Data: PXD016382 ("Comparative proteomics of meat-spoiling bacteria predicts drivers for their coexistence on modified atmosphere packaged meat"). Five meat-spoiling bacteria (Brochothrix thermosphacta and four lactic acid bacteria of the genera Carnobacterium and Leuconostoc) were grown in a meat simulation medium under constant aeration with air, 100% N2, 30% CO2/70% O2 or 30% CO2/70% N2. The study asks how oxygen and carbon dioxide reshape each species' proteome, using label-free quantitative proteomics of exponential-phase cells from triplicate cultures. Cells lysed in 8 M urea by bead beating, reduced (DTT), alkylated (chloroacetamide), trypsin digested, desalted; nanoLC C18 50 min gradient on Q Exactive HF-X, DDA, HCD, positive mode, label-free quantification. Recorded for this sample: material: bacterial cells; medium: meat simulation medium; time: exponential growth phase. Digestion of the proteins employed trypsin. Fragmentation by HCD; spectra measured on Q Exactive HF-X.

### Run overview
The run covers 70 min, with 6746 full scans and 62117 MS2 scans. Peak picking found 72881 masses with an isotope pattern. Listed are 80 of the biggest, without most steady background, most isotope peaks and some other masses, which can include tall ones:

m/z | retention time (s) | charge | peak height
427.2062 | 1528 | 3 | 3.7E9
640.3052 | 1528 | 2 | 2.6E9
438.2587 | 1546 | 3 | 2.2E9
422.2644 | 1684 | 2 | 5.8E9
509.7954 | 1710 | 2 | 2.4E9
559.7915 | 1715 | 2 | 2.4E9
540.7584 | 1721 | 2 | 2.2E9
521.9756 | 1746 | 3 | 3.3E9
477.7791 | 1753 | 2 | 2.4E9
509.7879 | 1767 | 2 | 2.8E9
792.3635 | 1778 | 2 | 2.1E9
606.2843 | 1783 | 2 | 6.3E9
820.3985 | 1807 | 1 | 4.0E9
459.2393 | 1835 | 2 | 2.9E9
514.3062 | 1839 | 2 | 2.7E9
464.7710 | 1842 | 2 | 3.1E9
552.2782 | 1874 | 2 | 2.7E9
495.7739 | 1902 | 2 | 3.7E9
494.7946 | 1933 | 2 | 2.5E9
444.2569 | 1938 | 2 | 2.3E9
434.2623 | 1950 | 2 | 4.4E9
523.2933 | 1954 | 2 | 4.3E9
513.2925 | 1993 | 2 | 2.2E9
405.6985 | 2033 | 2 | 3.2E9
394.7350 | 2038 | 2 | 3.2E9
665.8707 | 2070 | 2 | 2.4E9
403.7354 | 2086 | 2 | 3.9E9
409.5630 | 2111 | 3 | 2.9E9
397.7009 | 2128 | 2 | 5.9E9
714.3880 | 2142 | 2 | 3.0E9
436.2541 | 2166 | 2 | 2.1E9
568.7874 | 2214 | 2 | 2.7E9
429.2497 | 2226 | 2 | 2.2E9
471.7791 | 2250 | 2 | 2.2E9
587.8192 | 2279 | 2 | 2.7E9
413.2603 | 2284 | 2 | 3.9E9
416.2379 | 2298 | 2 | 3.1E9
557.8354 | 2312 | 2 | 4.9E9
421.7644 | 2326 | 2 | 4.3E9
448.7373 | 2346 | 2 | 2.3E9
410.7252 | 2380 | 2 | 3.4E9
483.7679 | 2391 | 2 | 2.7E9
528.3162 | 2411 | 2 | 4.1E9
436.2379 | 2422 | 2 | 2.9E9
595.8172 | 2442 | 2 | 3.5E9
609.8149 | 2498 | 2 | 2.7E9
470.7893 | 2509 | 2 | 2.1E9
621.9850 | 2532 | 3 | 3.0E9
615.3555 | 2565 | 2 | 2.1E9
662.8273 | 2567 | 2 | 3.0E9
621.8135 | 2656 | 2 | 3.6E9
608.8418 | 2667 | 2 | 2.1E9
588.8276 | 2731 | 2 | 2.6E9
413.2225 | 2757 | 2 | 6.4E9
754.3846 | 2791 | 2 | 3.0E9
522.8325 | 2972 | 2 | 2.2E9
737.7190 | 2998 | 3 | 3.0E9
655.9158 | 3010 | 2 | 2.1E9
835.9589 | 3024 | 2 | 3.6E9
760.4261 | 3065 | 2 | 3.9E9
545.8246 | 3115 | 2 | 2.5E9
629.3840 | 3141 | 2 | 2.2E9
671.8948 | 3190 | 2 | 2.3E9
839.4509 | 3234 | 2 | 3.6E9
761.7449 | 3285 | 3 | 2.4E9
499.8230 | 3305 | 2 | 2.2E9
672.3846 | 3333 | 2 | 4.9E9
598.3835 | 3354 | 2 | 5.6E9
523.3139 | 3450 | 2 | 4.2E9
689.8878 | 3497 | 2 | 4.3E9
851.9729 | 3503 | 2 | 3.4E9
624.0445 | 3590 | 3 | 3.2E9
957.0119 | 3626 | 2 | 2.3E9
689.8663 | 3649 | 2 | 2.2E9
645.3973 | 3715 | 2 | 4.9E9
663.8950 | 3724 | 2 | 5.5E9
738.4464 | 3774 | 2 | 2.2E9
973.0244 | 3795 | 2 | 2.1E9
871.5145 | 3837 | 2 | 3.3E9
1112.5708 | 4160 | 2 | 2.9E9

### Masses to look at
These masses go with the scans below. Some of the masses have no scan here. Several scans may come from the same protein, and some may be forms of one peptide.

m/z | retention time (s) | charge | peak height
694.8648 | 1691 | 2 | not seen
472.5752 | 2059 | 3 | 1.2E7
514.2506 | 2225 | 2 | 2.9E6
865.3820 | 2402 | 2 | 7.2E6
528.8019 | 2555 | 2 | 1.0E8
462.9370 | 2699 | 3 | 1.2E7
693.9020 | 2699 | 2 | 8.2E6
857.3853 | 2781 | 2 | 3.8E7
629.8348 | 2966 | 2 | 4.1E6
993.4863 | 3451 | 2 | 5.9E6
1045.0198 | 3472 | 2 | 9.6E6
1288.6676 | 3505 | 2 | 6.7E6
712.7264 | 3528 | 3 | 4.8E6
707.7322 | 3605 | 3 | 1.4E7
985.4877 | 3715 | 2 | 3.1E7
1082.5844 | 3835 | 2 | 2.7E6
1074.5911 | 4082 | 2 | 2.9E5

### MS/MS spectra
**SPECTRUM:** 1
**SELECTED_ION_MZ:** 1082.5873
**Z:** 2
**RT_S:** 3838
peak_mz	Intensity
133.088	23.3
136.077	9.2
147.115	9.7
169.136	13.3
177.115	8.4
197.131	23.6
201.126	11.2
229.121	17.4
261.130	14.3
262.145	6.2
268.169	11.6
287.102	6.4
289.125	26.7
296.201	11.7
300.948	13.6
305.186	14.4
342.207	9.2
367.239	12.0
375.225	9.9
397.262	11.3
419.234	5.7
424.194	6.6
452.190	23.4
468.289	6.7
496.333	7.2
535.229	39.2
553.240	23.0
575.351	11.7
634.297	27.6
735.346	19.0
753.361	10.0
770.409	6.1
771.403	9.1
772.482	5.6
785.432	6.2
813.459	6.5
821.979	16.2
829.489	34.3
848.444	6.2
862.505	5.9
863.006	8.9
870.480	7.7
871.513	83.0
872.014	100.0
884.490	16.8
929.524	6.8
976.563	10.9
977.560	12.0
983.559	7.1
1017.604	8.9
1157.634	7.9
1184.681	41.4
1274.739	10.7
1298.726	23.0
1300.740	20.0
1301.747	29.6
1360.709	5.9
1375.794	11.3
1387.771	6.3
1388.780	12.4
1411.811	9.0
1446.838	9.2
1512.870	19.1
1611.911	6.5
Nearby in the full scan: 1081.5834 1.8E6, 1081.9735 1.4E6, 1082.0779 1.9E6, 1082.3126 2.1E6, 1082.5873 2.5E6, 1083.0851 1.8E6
Sequence: [Formyl]-M[Oxidation]IYTVTLNPSIDYIVHLK - 0.85
Source protein: Tagatose-6-phosphate kinase (pfkB, A0A7Z8CY49)
Peaks accounted for: 147.115 y1 | 397.262 y3 | 496.333 y4 | 772.482 y6 | 1184.681 y10 | 1298.726 y11 | 1411.811 y12 | 1512.870 y13 | 289.125 b2 | 452.190 b3 | 553.240 b4 | 753.361 b6 | 870.480 y7-NH3 | 929.524 y16-H2O²⁺ | 535.229 b4-H2O | 634.297 b5-H2O | 735.346 b6-H2O | 261.130 a2 | 424.194 a3 | 136.077 immonium Y

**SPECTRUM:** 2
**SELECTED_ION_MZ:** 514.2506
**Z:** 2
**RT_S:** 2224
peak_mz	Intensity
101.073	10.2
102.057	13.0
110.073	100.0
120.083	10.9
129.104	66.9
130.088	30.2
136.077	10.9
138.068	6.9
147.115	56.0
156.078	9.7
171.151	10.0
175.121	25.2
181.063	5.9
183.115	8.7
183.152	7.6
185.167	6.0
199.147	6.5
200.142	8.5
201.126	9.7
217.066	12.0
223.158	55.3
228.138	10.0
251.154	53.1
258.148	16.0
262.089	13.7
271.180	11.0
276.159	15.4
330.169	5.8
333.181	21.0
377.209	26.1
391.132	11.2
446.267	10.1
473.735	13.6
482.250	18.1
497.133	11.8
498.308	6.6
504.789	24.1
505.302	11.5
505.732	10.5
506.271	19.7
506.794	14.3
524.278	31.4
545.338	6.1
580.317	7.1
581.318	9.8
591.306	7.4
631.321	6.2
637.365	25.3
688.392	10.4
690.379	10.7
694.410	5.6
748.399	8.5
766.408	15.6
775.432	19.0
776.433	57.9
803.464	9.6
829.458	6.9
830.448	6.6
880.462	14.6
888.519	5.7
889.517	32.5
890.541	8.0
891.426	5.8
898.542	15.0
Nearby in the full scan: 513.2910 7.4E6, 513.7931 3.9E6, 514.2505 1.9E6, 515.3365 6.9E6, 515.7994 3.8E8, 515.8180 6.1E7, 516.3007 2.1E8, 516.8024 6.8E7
Sequence: M[Oxidation]NELFTEK - 0.99
Source protein: ATP-dependent Clp protease ATP-binding subunit ClpC (CKN69_07435, A0A2R7ZQK6)
Peaks accounted for: 147.115 y1 | 276.159 y2 | 377.209 y3 | 524.278 y4 | 637.365 y5 | 766.408 y6 | 262.089 b2 | 391.132 b3 | 129.104 y1-H2O | 130.088 y1-NH3 | 258.148 y2-H2O | 506.271 y4-H2O | 748.399 y6-H2O | 482.250 p-CH4SO²⁺ | 505.732 p-NH3²⁺ | 102.057 immonium E | 120.083 immonium F
Further peaks fit a co-eluting peptide: HLTEVLGEK, charge 2, m/z 513.29; its peaks: 251.154 b2 | 333.181 y3 | 446.267 y4 | 545.338 y5 | 580.317 b5 | 775.432 y7 | 888.519 y8

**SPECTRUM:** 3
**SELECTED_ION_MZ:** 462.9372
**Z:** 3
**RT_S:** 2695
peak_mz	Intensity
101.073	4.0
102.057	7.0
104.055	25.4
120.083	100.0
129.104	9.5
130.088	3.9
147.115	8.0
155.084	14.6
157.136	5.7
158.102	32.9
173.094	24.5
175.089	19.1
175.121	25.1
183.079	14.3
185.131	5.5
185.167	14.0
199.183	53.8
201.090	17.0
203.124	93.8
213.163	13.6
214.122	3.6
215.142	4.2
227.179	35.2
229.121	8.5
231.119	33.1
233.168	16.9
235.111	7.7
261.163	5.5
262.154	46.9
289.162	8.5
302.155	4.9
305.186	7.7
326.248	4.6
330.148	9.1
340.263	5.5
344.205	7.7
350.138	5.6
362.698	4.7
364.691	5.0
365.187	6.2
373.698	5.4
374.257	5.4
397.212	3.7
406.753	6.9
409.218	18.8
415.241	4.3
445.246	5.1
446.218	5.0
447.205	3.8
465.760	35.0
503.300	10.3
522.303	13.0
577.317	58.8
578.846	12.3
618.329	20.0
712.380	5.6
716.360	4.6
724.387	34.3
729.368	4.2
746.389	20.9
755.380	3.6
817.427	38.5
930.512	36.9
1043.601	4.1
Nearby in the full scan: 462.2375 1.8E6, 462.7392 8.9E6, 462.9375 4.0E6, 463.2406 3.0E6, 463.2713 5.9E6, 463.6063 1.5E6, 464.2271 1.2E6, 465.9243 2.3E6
Sequence: MVLILAQDEAKR - 0.99
Source protein: ATP-dependent Clp protease ATP-binding subunit ClpC (CKN69_07435, A0A2R7ZQK6)
Peaks accounted for: 175.121 y1 | 374.257 y3 | 503.300 y4 | 618.329 y5 | 746.389 y6 | 373.698 y6²⁺ | 817.427 y7 | 409.218 y7²⁺ | 930.512 y8 | 465.760 y8²⁺ | 1043.601 y9 | 522.303 y9²⁺ | 578.846 y10²⁺ | 231.119 b2 | 344.205 b3 | 729.368 y6-NH3 | 364.691 y6-H2O²⁺ | 365.187 y6-NH3²⁺ | 203.124 a2 | 326.248 internal VLI | 340.263 internal LIL | 101.073 immonium Q | 102.057 immonium E | 104.055 immonium M

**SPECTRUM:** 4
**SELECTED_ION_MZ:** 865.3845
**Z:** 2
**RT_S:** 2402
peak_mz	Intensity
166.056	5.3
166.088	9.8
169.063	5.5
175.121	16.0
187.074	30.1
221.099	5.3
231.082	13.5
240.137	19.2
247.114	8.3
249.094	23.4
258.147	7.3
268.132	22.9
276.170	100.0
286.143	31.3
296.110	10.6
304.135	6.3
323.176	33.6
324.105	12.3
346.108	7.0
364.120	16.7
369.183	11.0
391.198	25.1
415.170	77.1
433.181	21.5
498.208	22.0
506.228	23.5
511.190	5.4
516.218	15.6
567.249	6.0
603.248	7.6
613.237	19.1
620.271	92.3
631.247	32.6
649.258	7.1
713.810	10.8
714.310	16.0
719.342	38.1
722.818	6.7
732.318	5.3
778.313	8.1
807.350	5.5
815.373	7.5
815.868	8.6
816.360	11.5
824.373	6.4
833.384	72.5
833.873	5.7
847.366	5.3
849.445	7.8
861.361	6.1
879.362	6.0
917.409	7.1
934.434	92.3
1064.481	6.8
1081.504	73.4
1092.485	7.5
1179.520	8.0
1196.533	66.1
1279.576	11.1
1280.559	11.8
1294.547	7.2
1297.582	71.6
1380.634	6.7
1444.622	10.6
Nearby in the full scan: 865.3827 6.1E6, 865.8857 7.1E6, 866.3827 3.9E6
Sequence: EGVM[Oxidation]TDFTNVNDDTR - 0.99
Source protein: Tagatose-6-phosphate kinase (pfkB, A0A7Z8CY49)
Peaks accounted for: 175.121 y1 | 276.170 y2 | 391.198 y3 | 506.228 y4 | 620.271 y5 | 719.342 y6 | 833.384 y7 | 934.434 y8 | 1081.504 y9 | 1196.533 y10 | 1297.582 y11 | 1444.622 y12 | 722.818 y12²⁺ | 187.074 b2 | 286.143 b3 | 433.181 b4 | 649.258 b6 | 603.248 y5-NH3 | 815.373 y7-H2O | 816.360 y7-NH3 | 917.409 y8-NH3 | 1064.481 y9-NH3 | 1279.576 y11-H2O | 1280.559 y11-NH3 | 713.810 y12-H2O²⁺ | 169.063 b2-H2O | 268.132 b3-H2O | 369.183 b4-CH4SO | 415.170 b4-H2O | 516.218 b5-H2O | 631.247 b6-H2O | 778.313 b7-H2O | 879.362 b8-H2O | 1092.485 b10-H2O | 258.147 a3 | 221.099 internal M[Oxidation]T-CO | 231.082 internal M[Oxidation]T-H2O | 247.114 internal VM[Oxidation] | 249.094 internal M[Oxidation]T | 304.135 internal GVM[Oxidation] | 364.120 internal M[Oxidation]TD | 511.190 internal M[Oxidation]TDF | 714.310 y12-H2O²⁺ 13C

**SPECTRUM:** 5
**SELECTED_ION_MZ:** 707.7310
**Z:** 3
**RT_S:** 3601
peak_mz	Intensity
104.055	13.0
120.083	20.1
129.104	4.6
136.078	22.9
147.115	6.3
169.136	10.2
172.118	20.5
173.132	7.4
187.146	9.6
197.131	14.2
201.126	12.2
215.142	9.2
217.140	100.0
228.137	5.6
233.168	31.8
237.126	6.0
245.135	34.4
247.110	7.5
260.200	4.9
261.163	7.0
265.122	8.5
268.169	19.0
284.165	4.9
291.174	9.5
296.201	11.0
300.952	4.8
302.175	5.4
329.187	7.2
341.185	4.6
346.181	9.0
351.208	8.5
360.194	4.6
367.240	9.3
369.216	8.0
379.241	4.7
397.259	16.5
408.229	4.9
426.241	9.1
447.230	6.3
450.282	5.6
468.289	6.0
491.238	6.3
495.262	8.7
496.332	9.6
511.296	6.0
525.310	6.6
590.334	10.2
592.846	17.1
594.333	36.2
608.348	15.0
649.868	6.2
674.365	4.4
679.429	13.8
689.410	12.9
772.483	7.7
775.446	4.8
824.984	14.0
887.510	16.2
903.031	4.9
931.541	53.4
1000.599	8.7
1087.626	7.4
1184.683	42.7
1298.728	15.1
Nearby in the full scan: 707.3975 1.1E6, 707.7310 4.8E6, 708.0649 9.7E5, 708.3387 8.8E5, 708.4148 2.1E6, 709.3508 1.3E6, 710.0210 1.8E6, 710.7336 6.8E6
Sequence: MIYTVTLNPSIDYIVHLK with an M+1 precursor - 0.99
Source protein: Tagatose-6-phosphate kinase (pfkB, A0A7Z8CY49)
Peaks accounted for: 147.115 y1 | 260.200 y2 | 397.259 y3 | 496.332 y4 | 772.483 y6 | 887.510 y7 | 1000.599 y8 | 1087.626 y9 | 1184.683 y10 | 592.846 y10²⁺ | 1298.728 y11 | 649.868 y11²⁺ | 245.135 b2 | 129.104 y1-H2O | 491.238 b4-H2O | 217.140 a2 | 284.165 internal TVT-H2O | 302.175 internal TVT | 329.187 internal TLN | 426.241 internal TLNP | 104.055 immonium M | 136.078 immonium Y

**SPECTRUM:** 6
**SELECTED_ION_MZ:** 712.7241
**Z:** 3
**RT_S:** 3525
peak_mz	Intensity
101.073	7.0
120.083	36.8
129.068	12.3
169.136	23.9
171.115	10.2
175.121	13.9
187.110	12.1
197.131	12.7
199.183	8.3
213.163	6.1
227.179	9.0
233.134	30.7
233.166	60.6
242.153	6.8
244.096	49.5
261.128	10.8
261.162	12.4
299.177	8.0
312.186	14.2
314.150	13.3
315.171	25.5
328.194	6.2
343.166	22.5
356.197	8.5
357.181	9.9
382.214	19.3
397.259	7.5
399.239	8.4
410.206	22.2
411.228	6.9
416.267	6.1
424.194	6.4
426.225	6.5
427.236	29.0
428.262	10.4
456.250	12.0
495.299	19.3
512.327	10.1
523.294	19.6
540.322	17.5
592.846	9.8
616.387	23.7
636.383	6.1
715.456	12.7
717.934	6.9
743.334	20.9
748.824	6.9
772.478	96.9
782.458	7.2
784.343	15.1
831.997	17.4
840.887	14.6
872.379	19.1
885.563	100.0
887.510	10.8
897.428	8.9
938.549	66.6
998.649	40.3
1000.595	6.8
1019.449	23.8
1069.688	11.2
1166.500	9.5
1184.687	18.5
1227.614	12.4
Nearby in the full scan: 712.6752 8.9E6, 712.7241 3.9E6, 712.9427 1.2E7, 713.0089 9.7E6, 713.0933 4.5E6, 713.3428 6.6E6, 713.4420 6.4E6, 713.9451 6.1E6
Relative to scan 1, the neutral mass is about 28.01 Da lighter. Recurring here: that scan's y3, y6 and y10.
Sequence: M[Oxidation]IYTVTLNPSIDYIVHLK - 0.90
Source protein: Tagatose-6-phosphate kinase (pfkB, A0A7Z8CY49)
Peaks accounted for: 397.259 y3 | 772.478 y6 | 887.510 y7 | 1000.595 y8 | 1184.687 y10 | 592.846 y10²⁺ | 261.128 b2 | 424.194 b3 | 197.131 b2-CH4SO | 233.134 a2
Further peaks fit a co-eluting peptide: LGANAILGVSIAVAR, charge 2, m/z 712.94; its peaks: 171.115 b2 | 175.121 y1 | 242.153 b3 | 356.197 b4 | 416.267 y4 | 427.236 b5 | 540.322 b6 | 616.387 y6 | 715.456 y7 | 885.563 y9 | 998.649 y10 | 1069.688 y11

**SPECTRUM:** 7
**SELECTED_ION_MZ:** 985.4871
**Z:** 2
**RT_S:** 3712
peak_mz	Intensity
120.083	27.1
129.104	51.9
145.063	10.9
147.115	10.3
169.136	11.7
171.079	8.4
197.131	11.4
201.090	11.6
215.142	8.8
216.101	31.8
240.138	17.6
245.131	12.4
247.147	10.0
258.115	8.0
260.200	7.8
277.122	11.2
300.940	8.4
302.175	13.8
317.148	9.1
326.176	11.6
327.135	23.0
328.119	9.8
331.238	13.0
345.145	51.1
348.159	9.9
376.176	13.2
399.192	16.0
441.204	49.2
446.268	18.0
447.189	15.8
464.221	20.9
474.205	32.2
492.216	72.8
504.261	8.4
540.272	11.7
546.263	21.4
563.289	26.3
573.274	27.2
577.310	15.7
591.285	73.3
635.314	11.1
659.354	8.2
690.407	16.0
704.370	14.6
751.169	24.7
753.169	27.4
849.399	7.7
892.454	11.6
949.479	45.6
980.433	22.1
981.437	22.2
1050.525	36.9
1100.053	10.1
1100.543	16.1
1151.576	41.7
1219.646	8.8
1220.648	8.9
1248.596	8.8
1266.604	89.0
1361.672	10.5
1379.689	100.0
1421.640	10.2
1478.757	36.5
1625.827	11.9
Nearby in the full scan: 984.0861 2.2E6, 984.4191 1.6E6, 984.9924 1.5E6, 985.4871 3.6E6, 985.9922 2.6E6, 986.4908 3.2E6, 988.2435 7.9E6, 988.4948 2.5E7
Sequence: SGAEFVIDTTGSDLMDALK - 0.99
Source protein: Tagatose-6-phosphate kinase (pfkB, A0A7Z8CY49)
Peaks accounted for: 147.115 y1 | 260.200 y2 | 331.238 y3 | 446.268 y4 | 577.310 y5 | 892.454 y8 | 949.479 y9 | 1050.525 y10 | 1151.576 y11 | 1266.604 y12 | 1379.689 y13 | 1478.757 y14 | 1625.827 y15 | 145.063 b2 | 216.101 b3 | 345.145 b4 | 492.216 b5 | 591.285 b6 | 704.370 b7 | 129.104 y1-H2O | 1248.596 y12-H2O | 1361.672 y13-H2O | 327.135 b4-H2O | 474.205 b5-H2O | 573.274 b6-H2O | 317.148 a4 | 464.221 a5 | 563.289 a6 | 201.090 internal AE | 247.147 internal FV | 277.122 internal EF | 348.159 internal AEF | 120.083 immonium F

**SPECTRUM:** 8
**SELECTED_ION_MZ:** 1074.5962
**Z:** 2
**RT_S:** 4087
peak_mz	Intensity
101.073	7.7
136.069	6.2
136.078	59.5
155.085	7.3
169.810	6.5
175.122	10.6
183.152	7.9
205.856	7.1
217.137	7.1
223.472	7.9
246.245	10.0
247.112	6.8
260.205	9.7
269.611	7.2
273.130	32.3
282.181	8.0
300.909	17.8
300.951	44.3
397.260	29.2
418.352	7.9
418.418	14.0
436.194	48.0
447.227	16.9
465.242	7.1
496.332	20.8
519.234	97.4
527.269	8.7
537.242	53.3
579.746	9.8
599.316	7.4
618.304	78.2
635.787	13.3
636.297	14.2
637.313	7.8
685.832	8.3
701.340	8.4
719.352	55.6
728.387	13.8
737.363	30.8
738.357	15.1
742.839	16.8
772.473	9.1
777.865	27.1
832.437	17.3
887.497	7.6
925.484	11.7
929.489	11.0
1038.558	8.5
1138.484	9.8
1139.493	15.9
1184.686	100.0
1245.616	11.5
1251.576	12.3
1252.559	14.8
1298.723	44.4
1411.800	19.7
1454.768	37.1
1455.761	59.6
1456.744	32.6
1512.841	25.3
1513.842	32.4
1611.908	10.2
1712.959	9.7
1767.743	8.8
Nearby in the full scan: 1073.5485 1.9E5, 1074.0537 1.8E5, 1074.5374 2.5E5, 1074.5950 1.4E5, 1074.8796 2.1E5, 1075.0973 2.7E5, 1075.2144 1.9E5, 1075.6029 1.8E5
Relative to scan 1, this peptide measures about 15.98 Da lighter. The peaks in common include scan 1's y3, y4, y6, y10, y11, y12 and y13. Shifted by that mass: scan 1's b6 to 737.363.
Sequence: [Formyl]-MIYTVTLNPSIDYIVHLK - 0.90
Source protein: Tagatose-6-phosphate kinase (pfkB, A0A7Z8CY49)
Peaks accounted for: 397.260 y3 | 496.332 y4 | 772.473 y6 | 887.497 y7 | 1184.686 y10 | 1298.723 y11 | 1411.800 y12 | 1512.841 y13 | 1611.908 y14 | 1712.959 y15 | 273.130 b2 | 436.194 b3 | 537.242 b4 | 636.297 b5 | 737.363 b6 | 519.234 b4-H2O | 618.304 b5-H2O | 719.352 b6-H2O | 832.437 b7-H2O | 465.242 internal YTVT | 136.078 immonium Y | 1513.842 y13 13C

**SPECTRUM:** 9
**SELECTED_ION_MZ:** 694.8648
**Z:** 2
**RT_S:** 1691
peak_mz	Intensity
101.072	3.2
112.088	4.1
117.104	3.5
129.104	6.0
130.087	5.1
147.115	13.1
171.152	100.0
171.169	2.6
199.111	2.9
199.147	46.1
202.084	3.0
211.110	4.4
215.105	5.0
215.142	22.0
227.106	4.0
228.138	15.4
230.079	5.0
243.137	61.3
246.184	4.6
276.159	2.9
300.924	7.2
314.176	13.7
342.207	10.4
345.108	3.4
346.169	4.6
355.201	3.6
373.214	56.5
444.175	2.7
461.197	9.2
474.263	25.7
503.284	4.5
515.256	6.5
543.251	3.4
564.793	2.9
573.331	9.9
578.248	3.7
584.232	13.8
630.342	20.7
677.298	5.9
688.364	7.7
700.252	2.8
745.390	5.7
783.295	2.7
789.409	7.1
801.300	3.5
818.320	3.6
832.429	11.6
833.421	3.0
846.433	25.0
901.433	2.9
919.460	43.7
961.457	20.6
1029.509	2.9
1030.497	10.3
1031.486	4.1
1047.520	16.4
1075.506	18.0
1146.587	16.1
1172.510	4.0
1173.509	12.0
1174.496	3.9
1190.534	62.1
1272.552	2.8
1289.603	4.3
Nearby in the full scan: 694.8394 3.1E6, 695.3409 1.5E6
Sequence: IEVQSSNQEQVK - 0.99
Source protein: Alpha-mannosidase (CKN69_04205, A0A7Z8G5S5)
Peaks accounted for: 147.115 y1 | 246.184 y2 | 503.284 y4 | 745.390 y6 | 832.429 y7 | 919.460 y8 | 1047.520 y9 | 1146.587 y10 | 243.137 b2 | 342.207 b3 | 129.104 y1-H2O | 130.087 y1-NH3 | 1029.509 y9-H2O | 1030.497 y9-NH3 | 515.256 y9-H2O²⁺ | 564.793 y10-H2O²⁺ | 215.142 a2 | 101.072 immonium Q
Further peaks fit a co-eluting peptide: VVDNDGTDVTPEK, charge 2, m/z 694.84; its peaks: 199.147 b2 | 276.159 y2 | 314.176 b3 | 373.214 y3 | 474.263 y4 | 543.251 b5 | 573.331 y5 | 688.364 y6 | 789.409 y7 | 846.433 y8 | 961.457 y9 | 1075.506 y10 | 1190.534 y11 | 1289.603 y12

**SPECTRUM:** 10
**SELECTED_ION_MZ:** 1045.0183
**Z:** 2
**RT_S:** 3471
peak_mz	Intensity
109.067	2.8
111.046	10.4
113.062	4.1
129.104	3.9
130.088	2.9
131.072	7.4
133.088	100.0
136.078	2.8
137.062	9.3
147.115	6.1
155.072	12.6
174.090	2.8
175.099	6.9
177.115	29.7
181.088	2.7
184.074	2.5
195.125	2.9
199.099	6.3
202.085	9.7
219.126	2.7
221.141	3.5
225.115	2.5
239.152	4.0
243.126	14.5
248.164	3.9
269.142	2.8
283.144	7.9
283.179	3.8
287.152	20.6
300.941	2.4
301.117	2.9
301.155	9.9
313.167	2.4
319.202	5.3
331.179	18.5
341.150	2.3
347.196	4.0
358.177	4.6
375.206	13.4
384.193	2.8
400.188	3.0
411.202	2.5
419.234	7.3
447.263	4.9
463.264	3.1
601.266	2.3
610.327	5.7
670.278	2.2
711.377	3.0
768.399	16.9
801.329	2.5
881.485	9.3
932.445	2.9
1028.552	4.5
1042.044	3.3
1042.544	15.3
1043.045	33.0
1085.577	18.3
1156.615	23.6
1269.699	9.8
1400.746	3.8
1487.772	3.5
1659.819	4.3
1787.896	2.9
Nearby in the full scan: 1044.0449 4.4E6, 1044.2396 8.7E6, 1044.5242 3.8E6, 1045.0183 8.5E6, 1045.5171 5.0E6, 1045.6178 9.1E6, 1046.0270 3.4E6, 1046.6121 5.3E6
Sequence: NSVGAGDSMIAGFIGTYQATK with an M+1 precursor - 0.99
Source protein: Tagatose-6-phosphate kinase (pfkB, A0A7Z8CY49)
Peaks accounted for: 147.115 y1 | 248.164 y2 | 319.202 y3 | 447.263 y4 | 610.327 y5 | 711.377 y6 | 768.399 y7 | 881.485 y8 | 1028.552 y9 | 1085.577 y10 | 1156.615 y11 | 1269.699 y12 | 1400.746 y13 | 1487.772 y14 | 1659.819 y16 | 1787.896 y18 | 202.085 b2 | 301.155 b3 | 358.177 b4 | 601.266 b7 | 129.104 y1-H2O | 130.088 y1-NH3 | 184.074 b2-H2O | 283.144 b3-H2O | 341.150 b4-NH3 | 411.202 b5-H2O | 801.329 b9-H2O | 174.090 a2 | 301.117 internal GAGD | 375.206 internal GFIG | 419.234 internal FIGT | 136.078 immonium Y

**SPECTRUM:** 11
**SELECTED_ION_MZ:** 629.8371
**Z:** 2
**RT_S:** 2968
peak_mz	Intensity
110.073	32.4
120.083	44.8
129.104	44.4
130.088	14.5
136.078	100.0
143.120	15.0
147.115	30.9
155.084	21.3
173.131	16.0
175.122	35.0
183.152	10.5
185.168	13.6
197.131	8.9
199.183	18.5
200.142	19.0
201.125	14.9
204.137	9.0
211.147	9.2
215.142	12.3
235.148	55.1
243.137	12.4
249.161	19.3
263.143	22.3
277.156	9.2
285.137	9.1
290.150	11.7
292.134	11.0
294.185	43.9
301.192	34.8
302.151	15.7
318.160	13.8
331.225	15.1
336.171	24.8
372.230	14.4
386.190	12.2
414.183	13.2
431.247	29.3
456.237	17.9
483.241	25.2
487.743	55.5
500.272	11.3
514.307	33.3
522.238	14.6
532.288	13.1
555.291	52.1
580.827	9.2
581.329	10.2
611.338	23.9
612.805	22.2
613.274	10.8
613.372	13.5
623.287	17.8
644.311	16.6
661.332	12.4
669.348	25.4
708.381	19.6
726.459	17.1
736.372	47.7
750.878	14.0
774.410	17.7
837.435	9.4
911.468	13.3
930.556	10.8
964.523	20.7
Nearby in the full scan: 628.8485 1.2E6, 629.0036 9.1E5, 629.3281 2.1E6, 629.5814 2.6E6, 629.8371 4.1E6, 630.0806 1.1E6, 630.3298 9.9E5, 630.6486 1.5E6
Sequence: DDPGFILQAPGK with an M+1 precursor - 0.99
Source protein: Alpha-mannosidase (CKN69_04205, A0A7Z8G5S5)
Peaks accounted for: 147.115 y1 | 204.137 y2 | 301.192 y3 | 372.230 y4 | 613.372 y6 | 726.459 y7 | 930.556 y9 | 514.307 y10²⁺ | 129.104 y1-H2O | 130.088 y1-NH3 | 120.083 immonium F

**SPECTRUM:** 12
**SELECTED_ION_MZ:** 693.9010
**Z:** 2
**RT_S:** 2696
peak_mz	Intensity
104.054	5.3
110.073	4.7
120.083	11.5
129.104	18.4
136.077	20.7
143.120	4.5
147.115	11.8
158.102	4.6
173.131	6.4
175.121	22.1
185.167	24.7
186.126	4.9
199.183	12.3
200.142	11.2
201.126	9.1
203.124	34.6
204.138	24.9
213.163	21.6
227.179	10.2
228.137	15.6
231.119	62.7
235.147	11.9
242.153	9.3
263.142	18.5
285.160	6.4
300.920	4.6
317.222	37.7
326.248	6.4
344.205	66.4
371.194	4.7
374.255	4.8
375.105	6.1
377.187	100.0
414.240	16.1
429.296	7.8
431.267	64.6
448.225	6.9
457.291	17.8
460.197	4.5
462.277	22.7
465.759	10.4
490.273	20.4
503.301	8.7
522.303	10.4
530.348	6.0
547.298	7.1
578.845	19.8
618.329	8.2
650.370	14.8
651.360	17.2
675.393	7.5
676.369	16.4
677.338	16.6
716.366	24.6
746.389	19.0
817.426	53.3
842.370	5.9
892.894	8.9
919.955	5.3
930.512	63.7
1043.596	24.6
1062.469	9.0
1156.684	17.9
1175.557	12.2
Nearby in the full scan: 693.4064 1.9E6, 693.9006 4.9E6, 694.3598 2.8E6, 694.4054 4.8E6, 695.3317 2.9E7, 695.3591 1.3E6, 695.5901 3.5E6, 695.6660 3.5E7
Same neutral mass as scan 3, at another charge and at about the same time. The peaks in common include that scan's y5, y6, y7, y8, y8²⁺, y9, y9²⁺ and y10²⁺.
Sequence: MVLILAQDEAKR - 0.99
Source protein: ATP-dependent Clp protease ATP-binding subunit ClpC (CKN69_07435, A0A2R7ZQK6)
Peaks accounted for: 175.121 y1 | 374.255 y3 | 503.301 y4 | 618.329 y5 | 746.389 y6 | 817.426 y7 | 930.512 y8 | 465.759 y8²⁺ | 1043.596 y9 | 522.303 y9²⁺ | 1156.684 y10 | 578.845 y10²⁺ | 231.119 b2 | 344.205 b3 | 457.291 b4 | 203.124 a2 | 429.296 a4 | 326.248 internal VLI | 104.054 immonium M

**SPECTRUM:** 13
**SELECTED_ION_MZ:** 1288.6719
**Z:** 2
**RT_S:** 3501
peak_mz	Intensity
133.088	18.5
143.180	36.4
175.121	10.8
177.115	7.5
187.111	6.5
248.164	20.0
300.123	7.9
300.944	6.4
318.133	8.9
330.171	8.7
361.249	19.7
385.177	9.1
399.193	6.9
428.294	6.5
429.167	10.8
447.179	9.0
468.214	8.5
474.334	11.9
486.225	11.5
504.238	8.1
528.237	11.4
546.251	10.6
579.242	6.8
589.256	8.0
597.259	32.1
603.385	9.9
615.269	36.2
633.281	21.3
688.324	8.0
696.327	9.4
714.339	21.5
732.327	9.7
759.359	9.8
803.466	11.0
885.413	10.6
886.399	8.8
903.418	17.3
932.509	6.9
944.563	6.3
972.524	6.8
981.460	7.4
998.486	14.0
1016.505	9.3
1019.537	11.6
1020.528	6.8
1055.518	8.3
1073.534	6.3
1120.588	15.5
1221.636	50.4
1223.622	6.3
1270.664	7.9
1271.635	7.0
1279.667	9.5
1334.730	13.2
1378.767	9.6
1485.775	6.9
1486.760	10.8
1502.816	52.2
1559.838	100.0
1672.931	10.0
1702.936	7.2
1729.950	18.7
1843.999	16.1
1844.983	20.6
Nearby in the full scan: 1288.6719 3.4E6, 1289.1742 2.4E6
Sequence: SVSETEVNGLGPAITTSEAEELLTK with an M+1 precursor - 0.99
Source protein: Tagatose-6-phosphate kinase (pfkB, A0A7Z8CY49)
Peaks accounted for: 248.164 y2 | 361.249 y3 | 474.334 y4 | 603.385 y5 | 803.466 y7 | 932.509 y8 | 1019.537 y9 | 1120.588 y10 | 1221.636 y11 | 1334.730 y12 | 1502.816 y14 | 1559.838 y15 | 1672.931 y16 | 1729.950 y17 | 1843.999 y18 | 187.111 b2 | 504.238 b5 | 633.281 b6 | 903.418 b9 | 1016.505 b10 | 1073.534 b11 | 1485.775 y14-NH3 | 385.177 b4-H2O | 486.225 b5-H2O | 615.269 b6-H2O | 714.339 b7-H2O | 885.413 b9-H2O | 886.399 b9-NH3 | 998.486 b10-H2O | 1055.518 b11-H2O | 1223.622 b13-H2O | 1279.667 p-NH3²⁺ | 300.123 internal SET-H2O | 318.133 internal SET | 330.171 internal TEV | 447.179 internal SETE

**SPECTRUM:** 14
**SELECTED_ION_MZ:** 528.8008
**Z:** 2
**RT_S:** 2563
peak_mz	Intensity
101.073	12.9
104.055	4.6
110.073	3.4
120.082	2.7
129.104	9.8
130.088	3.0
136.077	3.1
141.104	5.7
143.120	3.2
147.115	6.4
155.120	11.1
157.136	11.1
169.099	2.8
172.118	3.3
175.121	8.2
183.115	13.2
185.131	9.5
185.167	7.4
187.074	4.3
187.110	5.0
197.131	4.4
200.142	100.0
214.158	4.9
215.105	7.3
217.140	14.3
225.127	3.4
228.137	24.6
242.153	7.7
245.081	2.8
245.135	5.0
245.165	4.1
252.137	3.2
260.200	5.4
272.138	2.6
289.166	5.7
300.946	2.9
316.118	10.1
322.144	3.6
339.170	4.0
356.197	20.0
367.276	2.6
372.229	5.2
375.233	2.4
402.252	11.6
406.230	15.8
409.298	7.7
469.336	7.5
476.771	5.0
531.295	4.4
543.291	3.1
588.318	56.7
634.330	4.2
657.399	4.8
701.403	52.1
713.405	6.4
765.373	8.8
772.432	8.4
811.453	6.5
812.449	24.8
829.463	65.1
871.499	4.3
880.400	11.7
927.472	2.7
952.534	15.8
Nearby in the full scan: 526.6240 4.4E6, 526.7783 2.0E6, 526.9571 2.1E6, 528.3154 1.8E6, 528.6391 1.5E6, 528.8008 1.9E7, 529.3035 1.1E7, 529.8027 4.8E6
Sequence: NIQLGELNR - 0.99
Source protein: Tagatose-6-phosphate kinase (pfkB, A0A7Z8CY49)
Peaks accounted for: 175.121 y1 | 289.166 y2 | 402.252 y3 | 531.295 y4 | 588.318 y5 | 701.403 y6 | 829.463 y7 | 228.137 b2 | 356.197 b3 | 272.138 y2-NH3 | 811.453 y7-H2O | 406.230 y7-H2O²⁺ | 339.170 b3-NH3 | 200.142 a2 | 187.074 internal GE | 214.158 internal IQ-CO | 242.153 internal IQ | 101.073 immonium Q

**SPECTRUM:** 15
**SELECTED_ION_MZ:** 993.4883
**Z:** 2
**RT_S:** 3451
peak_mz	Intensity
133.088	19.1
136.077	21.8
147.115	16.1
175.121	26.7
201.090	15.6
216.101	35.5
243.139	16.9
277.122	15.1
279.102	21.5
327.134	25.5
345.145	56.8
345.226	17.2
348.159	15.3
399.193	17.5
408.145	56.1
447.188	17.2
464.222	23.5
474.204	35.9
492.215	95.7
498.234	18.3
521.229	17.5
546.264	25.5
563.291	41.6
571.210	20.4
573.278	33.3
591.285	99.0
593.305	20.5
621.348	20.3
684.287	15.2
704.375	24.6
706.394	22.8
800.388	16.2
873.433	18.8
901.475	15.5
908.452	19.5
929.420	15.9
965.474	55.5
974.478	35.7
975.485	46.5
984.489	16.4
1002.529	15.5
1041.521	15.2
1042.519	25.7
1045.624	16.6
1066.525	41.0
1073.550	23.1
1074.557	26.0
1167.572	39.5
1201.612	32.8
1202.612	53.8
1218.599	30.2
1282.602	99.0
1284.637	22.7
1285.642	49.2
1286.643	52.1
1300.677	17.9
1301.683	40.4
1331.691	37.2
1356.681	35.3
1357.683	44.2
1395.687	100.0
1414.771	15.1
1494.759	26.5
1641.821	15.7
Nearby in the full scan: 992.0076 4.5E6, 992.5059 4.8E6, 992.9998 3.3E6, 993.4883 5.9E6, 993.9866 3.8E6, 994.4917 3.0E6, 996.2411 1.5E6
Relative to scan 7, this peptide measures about 16.00 Da heavier. The peaks in common include that scan's b3, b4, b5, b6, b7 and y1. Shifted by that mass: scan 7's y5 to 593.305, y8 to 908.452, y9 to 965.474, y10 to 1066.525, y11 to 1167.572.
Sequence: SGAEFVIDTTGSDLM[Oxidation]DALK - 0.99
Source protein: Tagatose-6-phosphate kinase (pfkB, A0A7Z8CY49)
Peaks accounted for: 147.115 y1 | 593.305 y5 | 706.394 y6 | 908.452 y8 | 965.474 y9 | 1066.525 y10 | 1167.572 y11 | 1282.602 y12 | 1395.687 y13 | 1494.759 y14 | 1641.821 y15 | 216.101 b3 | 345.145 b4 | 492.215 b5 | 591.285 b6 | 704.375 b7 | 901.475 y9-CH4SO | 1002.529 y10-CH4SO | 1218.599 y12-CH4SO | 1331.691 y13-CH4SO | 327.134 b4-H2O | 474.204 b5-H2O | 573.278 b6-H2O | 464.222 a5 | 563.291 a6 | 984.489 p-H2O²⁺ | 201.090 internal AE | 277.122 internal EF | 348.159 internal AEF

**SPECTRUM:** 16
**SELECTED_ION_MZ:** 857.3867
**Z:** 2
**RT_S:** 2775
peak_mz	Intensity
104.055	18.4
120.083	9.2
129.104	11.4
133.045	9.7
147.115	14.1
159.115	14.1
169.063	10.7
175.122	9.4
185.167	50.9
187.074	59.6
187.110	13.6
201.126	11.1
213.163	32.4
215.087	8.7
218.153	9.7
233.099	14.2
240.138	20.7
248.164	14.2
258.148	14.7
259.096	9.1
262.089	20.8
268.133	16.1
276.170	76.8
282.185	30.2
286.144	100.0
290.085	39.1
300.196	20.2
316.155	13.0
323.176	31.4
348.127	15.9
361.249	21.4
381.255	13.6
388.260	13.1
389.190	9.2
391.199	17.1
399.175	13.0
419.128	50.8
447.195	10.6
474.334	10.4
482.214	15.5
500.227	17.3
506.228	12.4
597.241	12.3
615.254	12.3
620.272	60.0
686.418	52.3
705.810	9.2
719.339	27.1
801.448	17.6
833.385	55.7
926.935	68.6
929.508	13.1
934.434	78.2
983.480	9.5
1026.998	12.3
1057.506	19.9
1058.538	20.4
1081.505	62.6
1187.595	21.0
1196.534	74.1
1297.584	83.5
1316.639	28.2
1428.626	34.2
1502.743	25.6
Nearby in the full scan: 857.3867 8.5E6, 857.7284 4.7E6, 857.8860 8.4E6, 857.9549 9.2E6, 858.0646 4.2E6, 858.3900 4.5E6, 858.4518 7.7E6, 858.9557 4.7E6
Compared with scan 4, the neutral mass is about 16.00 Da lighter. Recurring here: scan 4's y4, y5, y6, y7, y8, y9, y10 and y11. Shifted by that mass: scan 4's y12 to 1428.626.
Sequence: EGVMTDFTNVNDDTR - 0.99
Source protein: Tagatose-6-phosphate kinase (pfkB, A0A7Z8CY49)
Peaks accounted for: 175.122 y1 | 276.170 y2 | 391.199 y3 | 506.228 y4 | 620.272 y5 | 719.339 y6 | 833.385 y7 | 934.434 y8 | 1081.505 y9 | 1196.534 y10 | 1297.584 y11 | 1428.626 y12 | 187.074 b2 | 286.144 b3 | 705.810 y12-H2O²⁺ | 169.063 b2-H2O | 268.133 b3-H2O | 399.175 b4-H2O | 500.227 b5-H2O | 615.254 b6-H2O | 258.148 a3 | 215.087 internal MT-H2O | 233.099 internal MT | 348.127 internal MTD | 389.190 internal GVMT | 447.195 internal VMTD | 104.055 immonium M | 120.083 immonium F
Further peaks fit a co-eluting peptide: VISVEEEQDPDILTK, charge 2, m/z 857.95; its peaks: 147.115 y1 | 213.163 b2 | 248.164 y2 | 300.196 b3 | 361.249 y3 | 474.334 y4 | 686.418 y6 | 801.448 y7 | 929.508 y8 | 1187.595 y10 | 1316.639 y11 | 1502.743 y13

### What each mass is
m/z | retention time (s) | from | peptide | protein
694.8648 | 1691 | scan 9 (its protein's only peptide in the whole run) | IEVQSSNQEQVK | Alpha-mannosidase (A0A7Z8G5S5) (rests on one peptide)
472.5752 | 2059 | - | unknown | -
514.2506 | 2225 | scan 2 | M[Oxidation]NELFTEK | ATP-dependent Clp protease ATP-binding subunit ClpC (A0A2R7ZQK6)
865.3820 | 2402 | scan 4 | EGVM[Oxidation]TDFTNVNDDTR | pfkB
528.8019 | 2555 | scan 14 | NIQLGELNR | pfkB
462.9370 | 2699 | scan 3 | MVLILAQDEAKR | ATP-dependent Clp protease ATP-binding subunit ClpC (A0A2R7ZQK6)
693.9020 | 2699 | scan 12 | MVLILAQDEAKR | ATP-dependent Clp protease ATP-binding subunit ClpC (A0A2R7ZQK6)
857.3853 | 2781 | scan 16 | EGVMTDFTNVNDDTR | pfkB
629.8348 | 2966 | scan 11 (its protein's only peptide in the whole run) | DDPGFILQAPGK with an M+1 precursor | Alpha-mannosidase (A0A7Z8G5S5) (rests on one peptide)
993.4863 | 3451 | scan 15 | SGAEFVIDTTGSDLM[Oxidation]DALK | pfkB
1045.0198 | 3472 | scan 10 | NSVGAGDSMIAGFIGTYQATK with an M+1 precursor | pfkB
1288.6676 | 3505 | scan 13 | SVSETEVNGLGPAITTSEAEELLTK with an M+1 precursor | pfkB
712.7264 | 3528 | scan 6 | M[Oxidation]IYTVTLNPSIDYIVHLK | pfkB
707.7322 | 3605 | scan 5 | MIYTVTLNPSIDYIVHLK with an M+1 precursor | pfkB
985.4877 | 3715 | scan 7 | SGAEFVIDTTGSDLMDALK | pfkB
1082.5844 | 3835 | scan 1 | [Formyl]-M[Oxidation]IYTVTLNPSIDYIVHLK | pfkB
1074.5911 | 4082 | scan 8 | [Formyl]-MIYTVTLNPSIDYIVHLK | pfkB

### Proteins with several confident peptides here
- Scans 1, 4, 5, 6, 7, 8, 10, 13, 14, 15 and 16: 6 peptides of Tagatose-6-phosphate kinase (pfkB, A0A7Z8CY49). These scans cover residues 1-27, 74-88, 95-119, 154-172 and 243-263 of its 304 residues.
- Scans 2, 3 and 12: 2 peptides of ATP-dependent Clp protease ATP-binding subunit ClpC (CKN69_07435, A0A2R7ZQK6). These scans cover residues 1-8 and 11-22 of its 827 residues.
- Scans 9 and 11: 2 peptides of Alpha-mannosidase (CKN69_04205, A0A7Z8G5S5). These scans cover residues 136-147 and 269-280 of its 732 residues.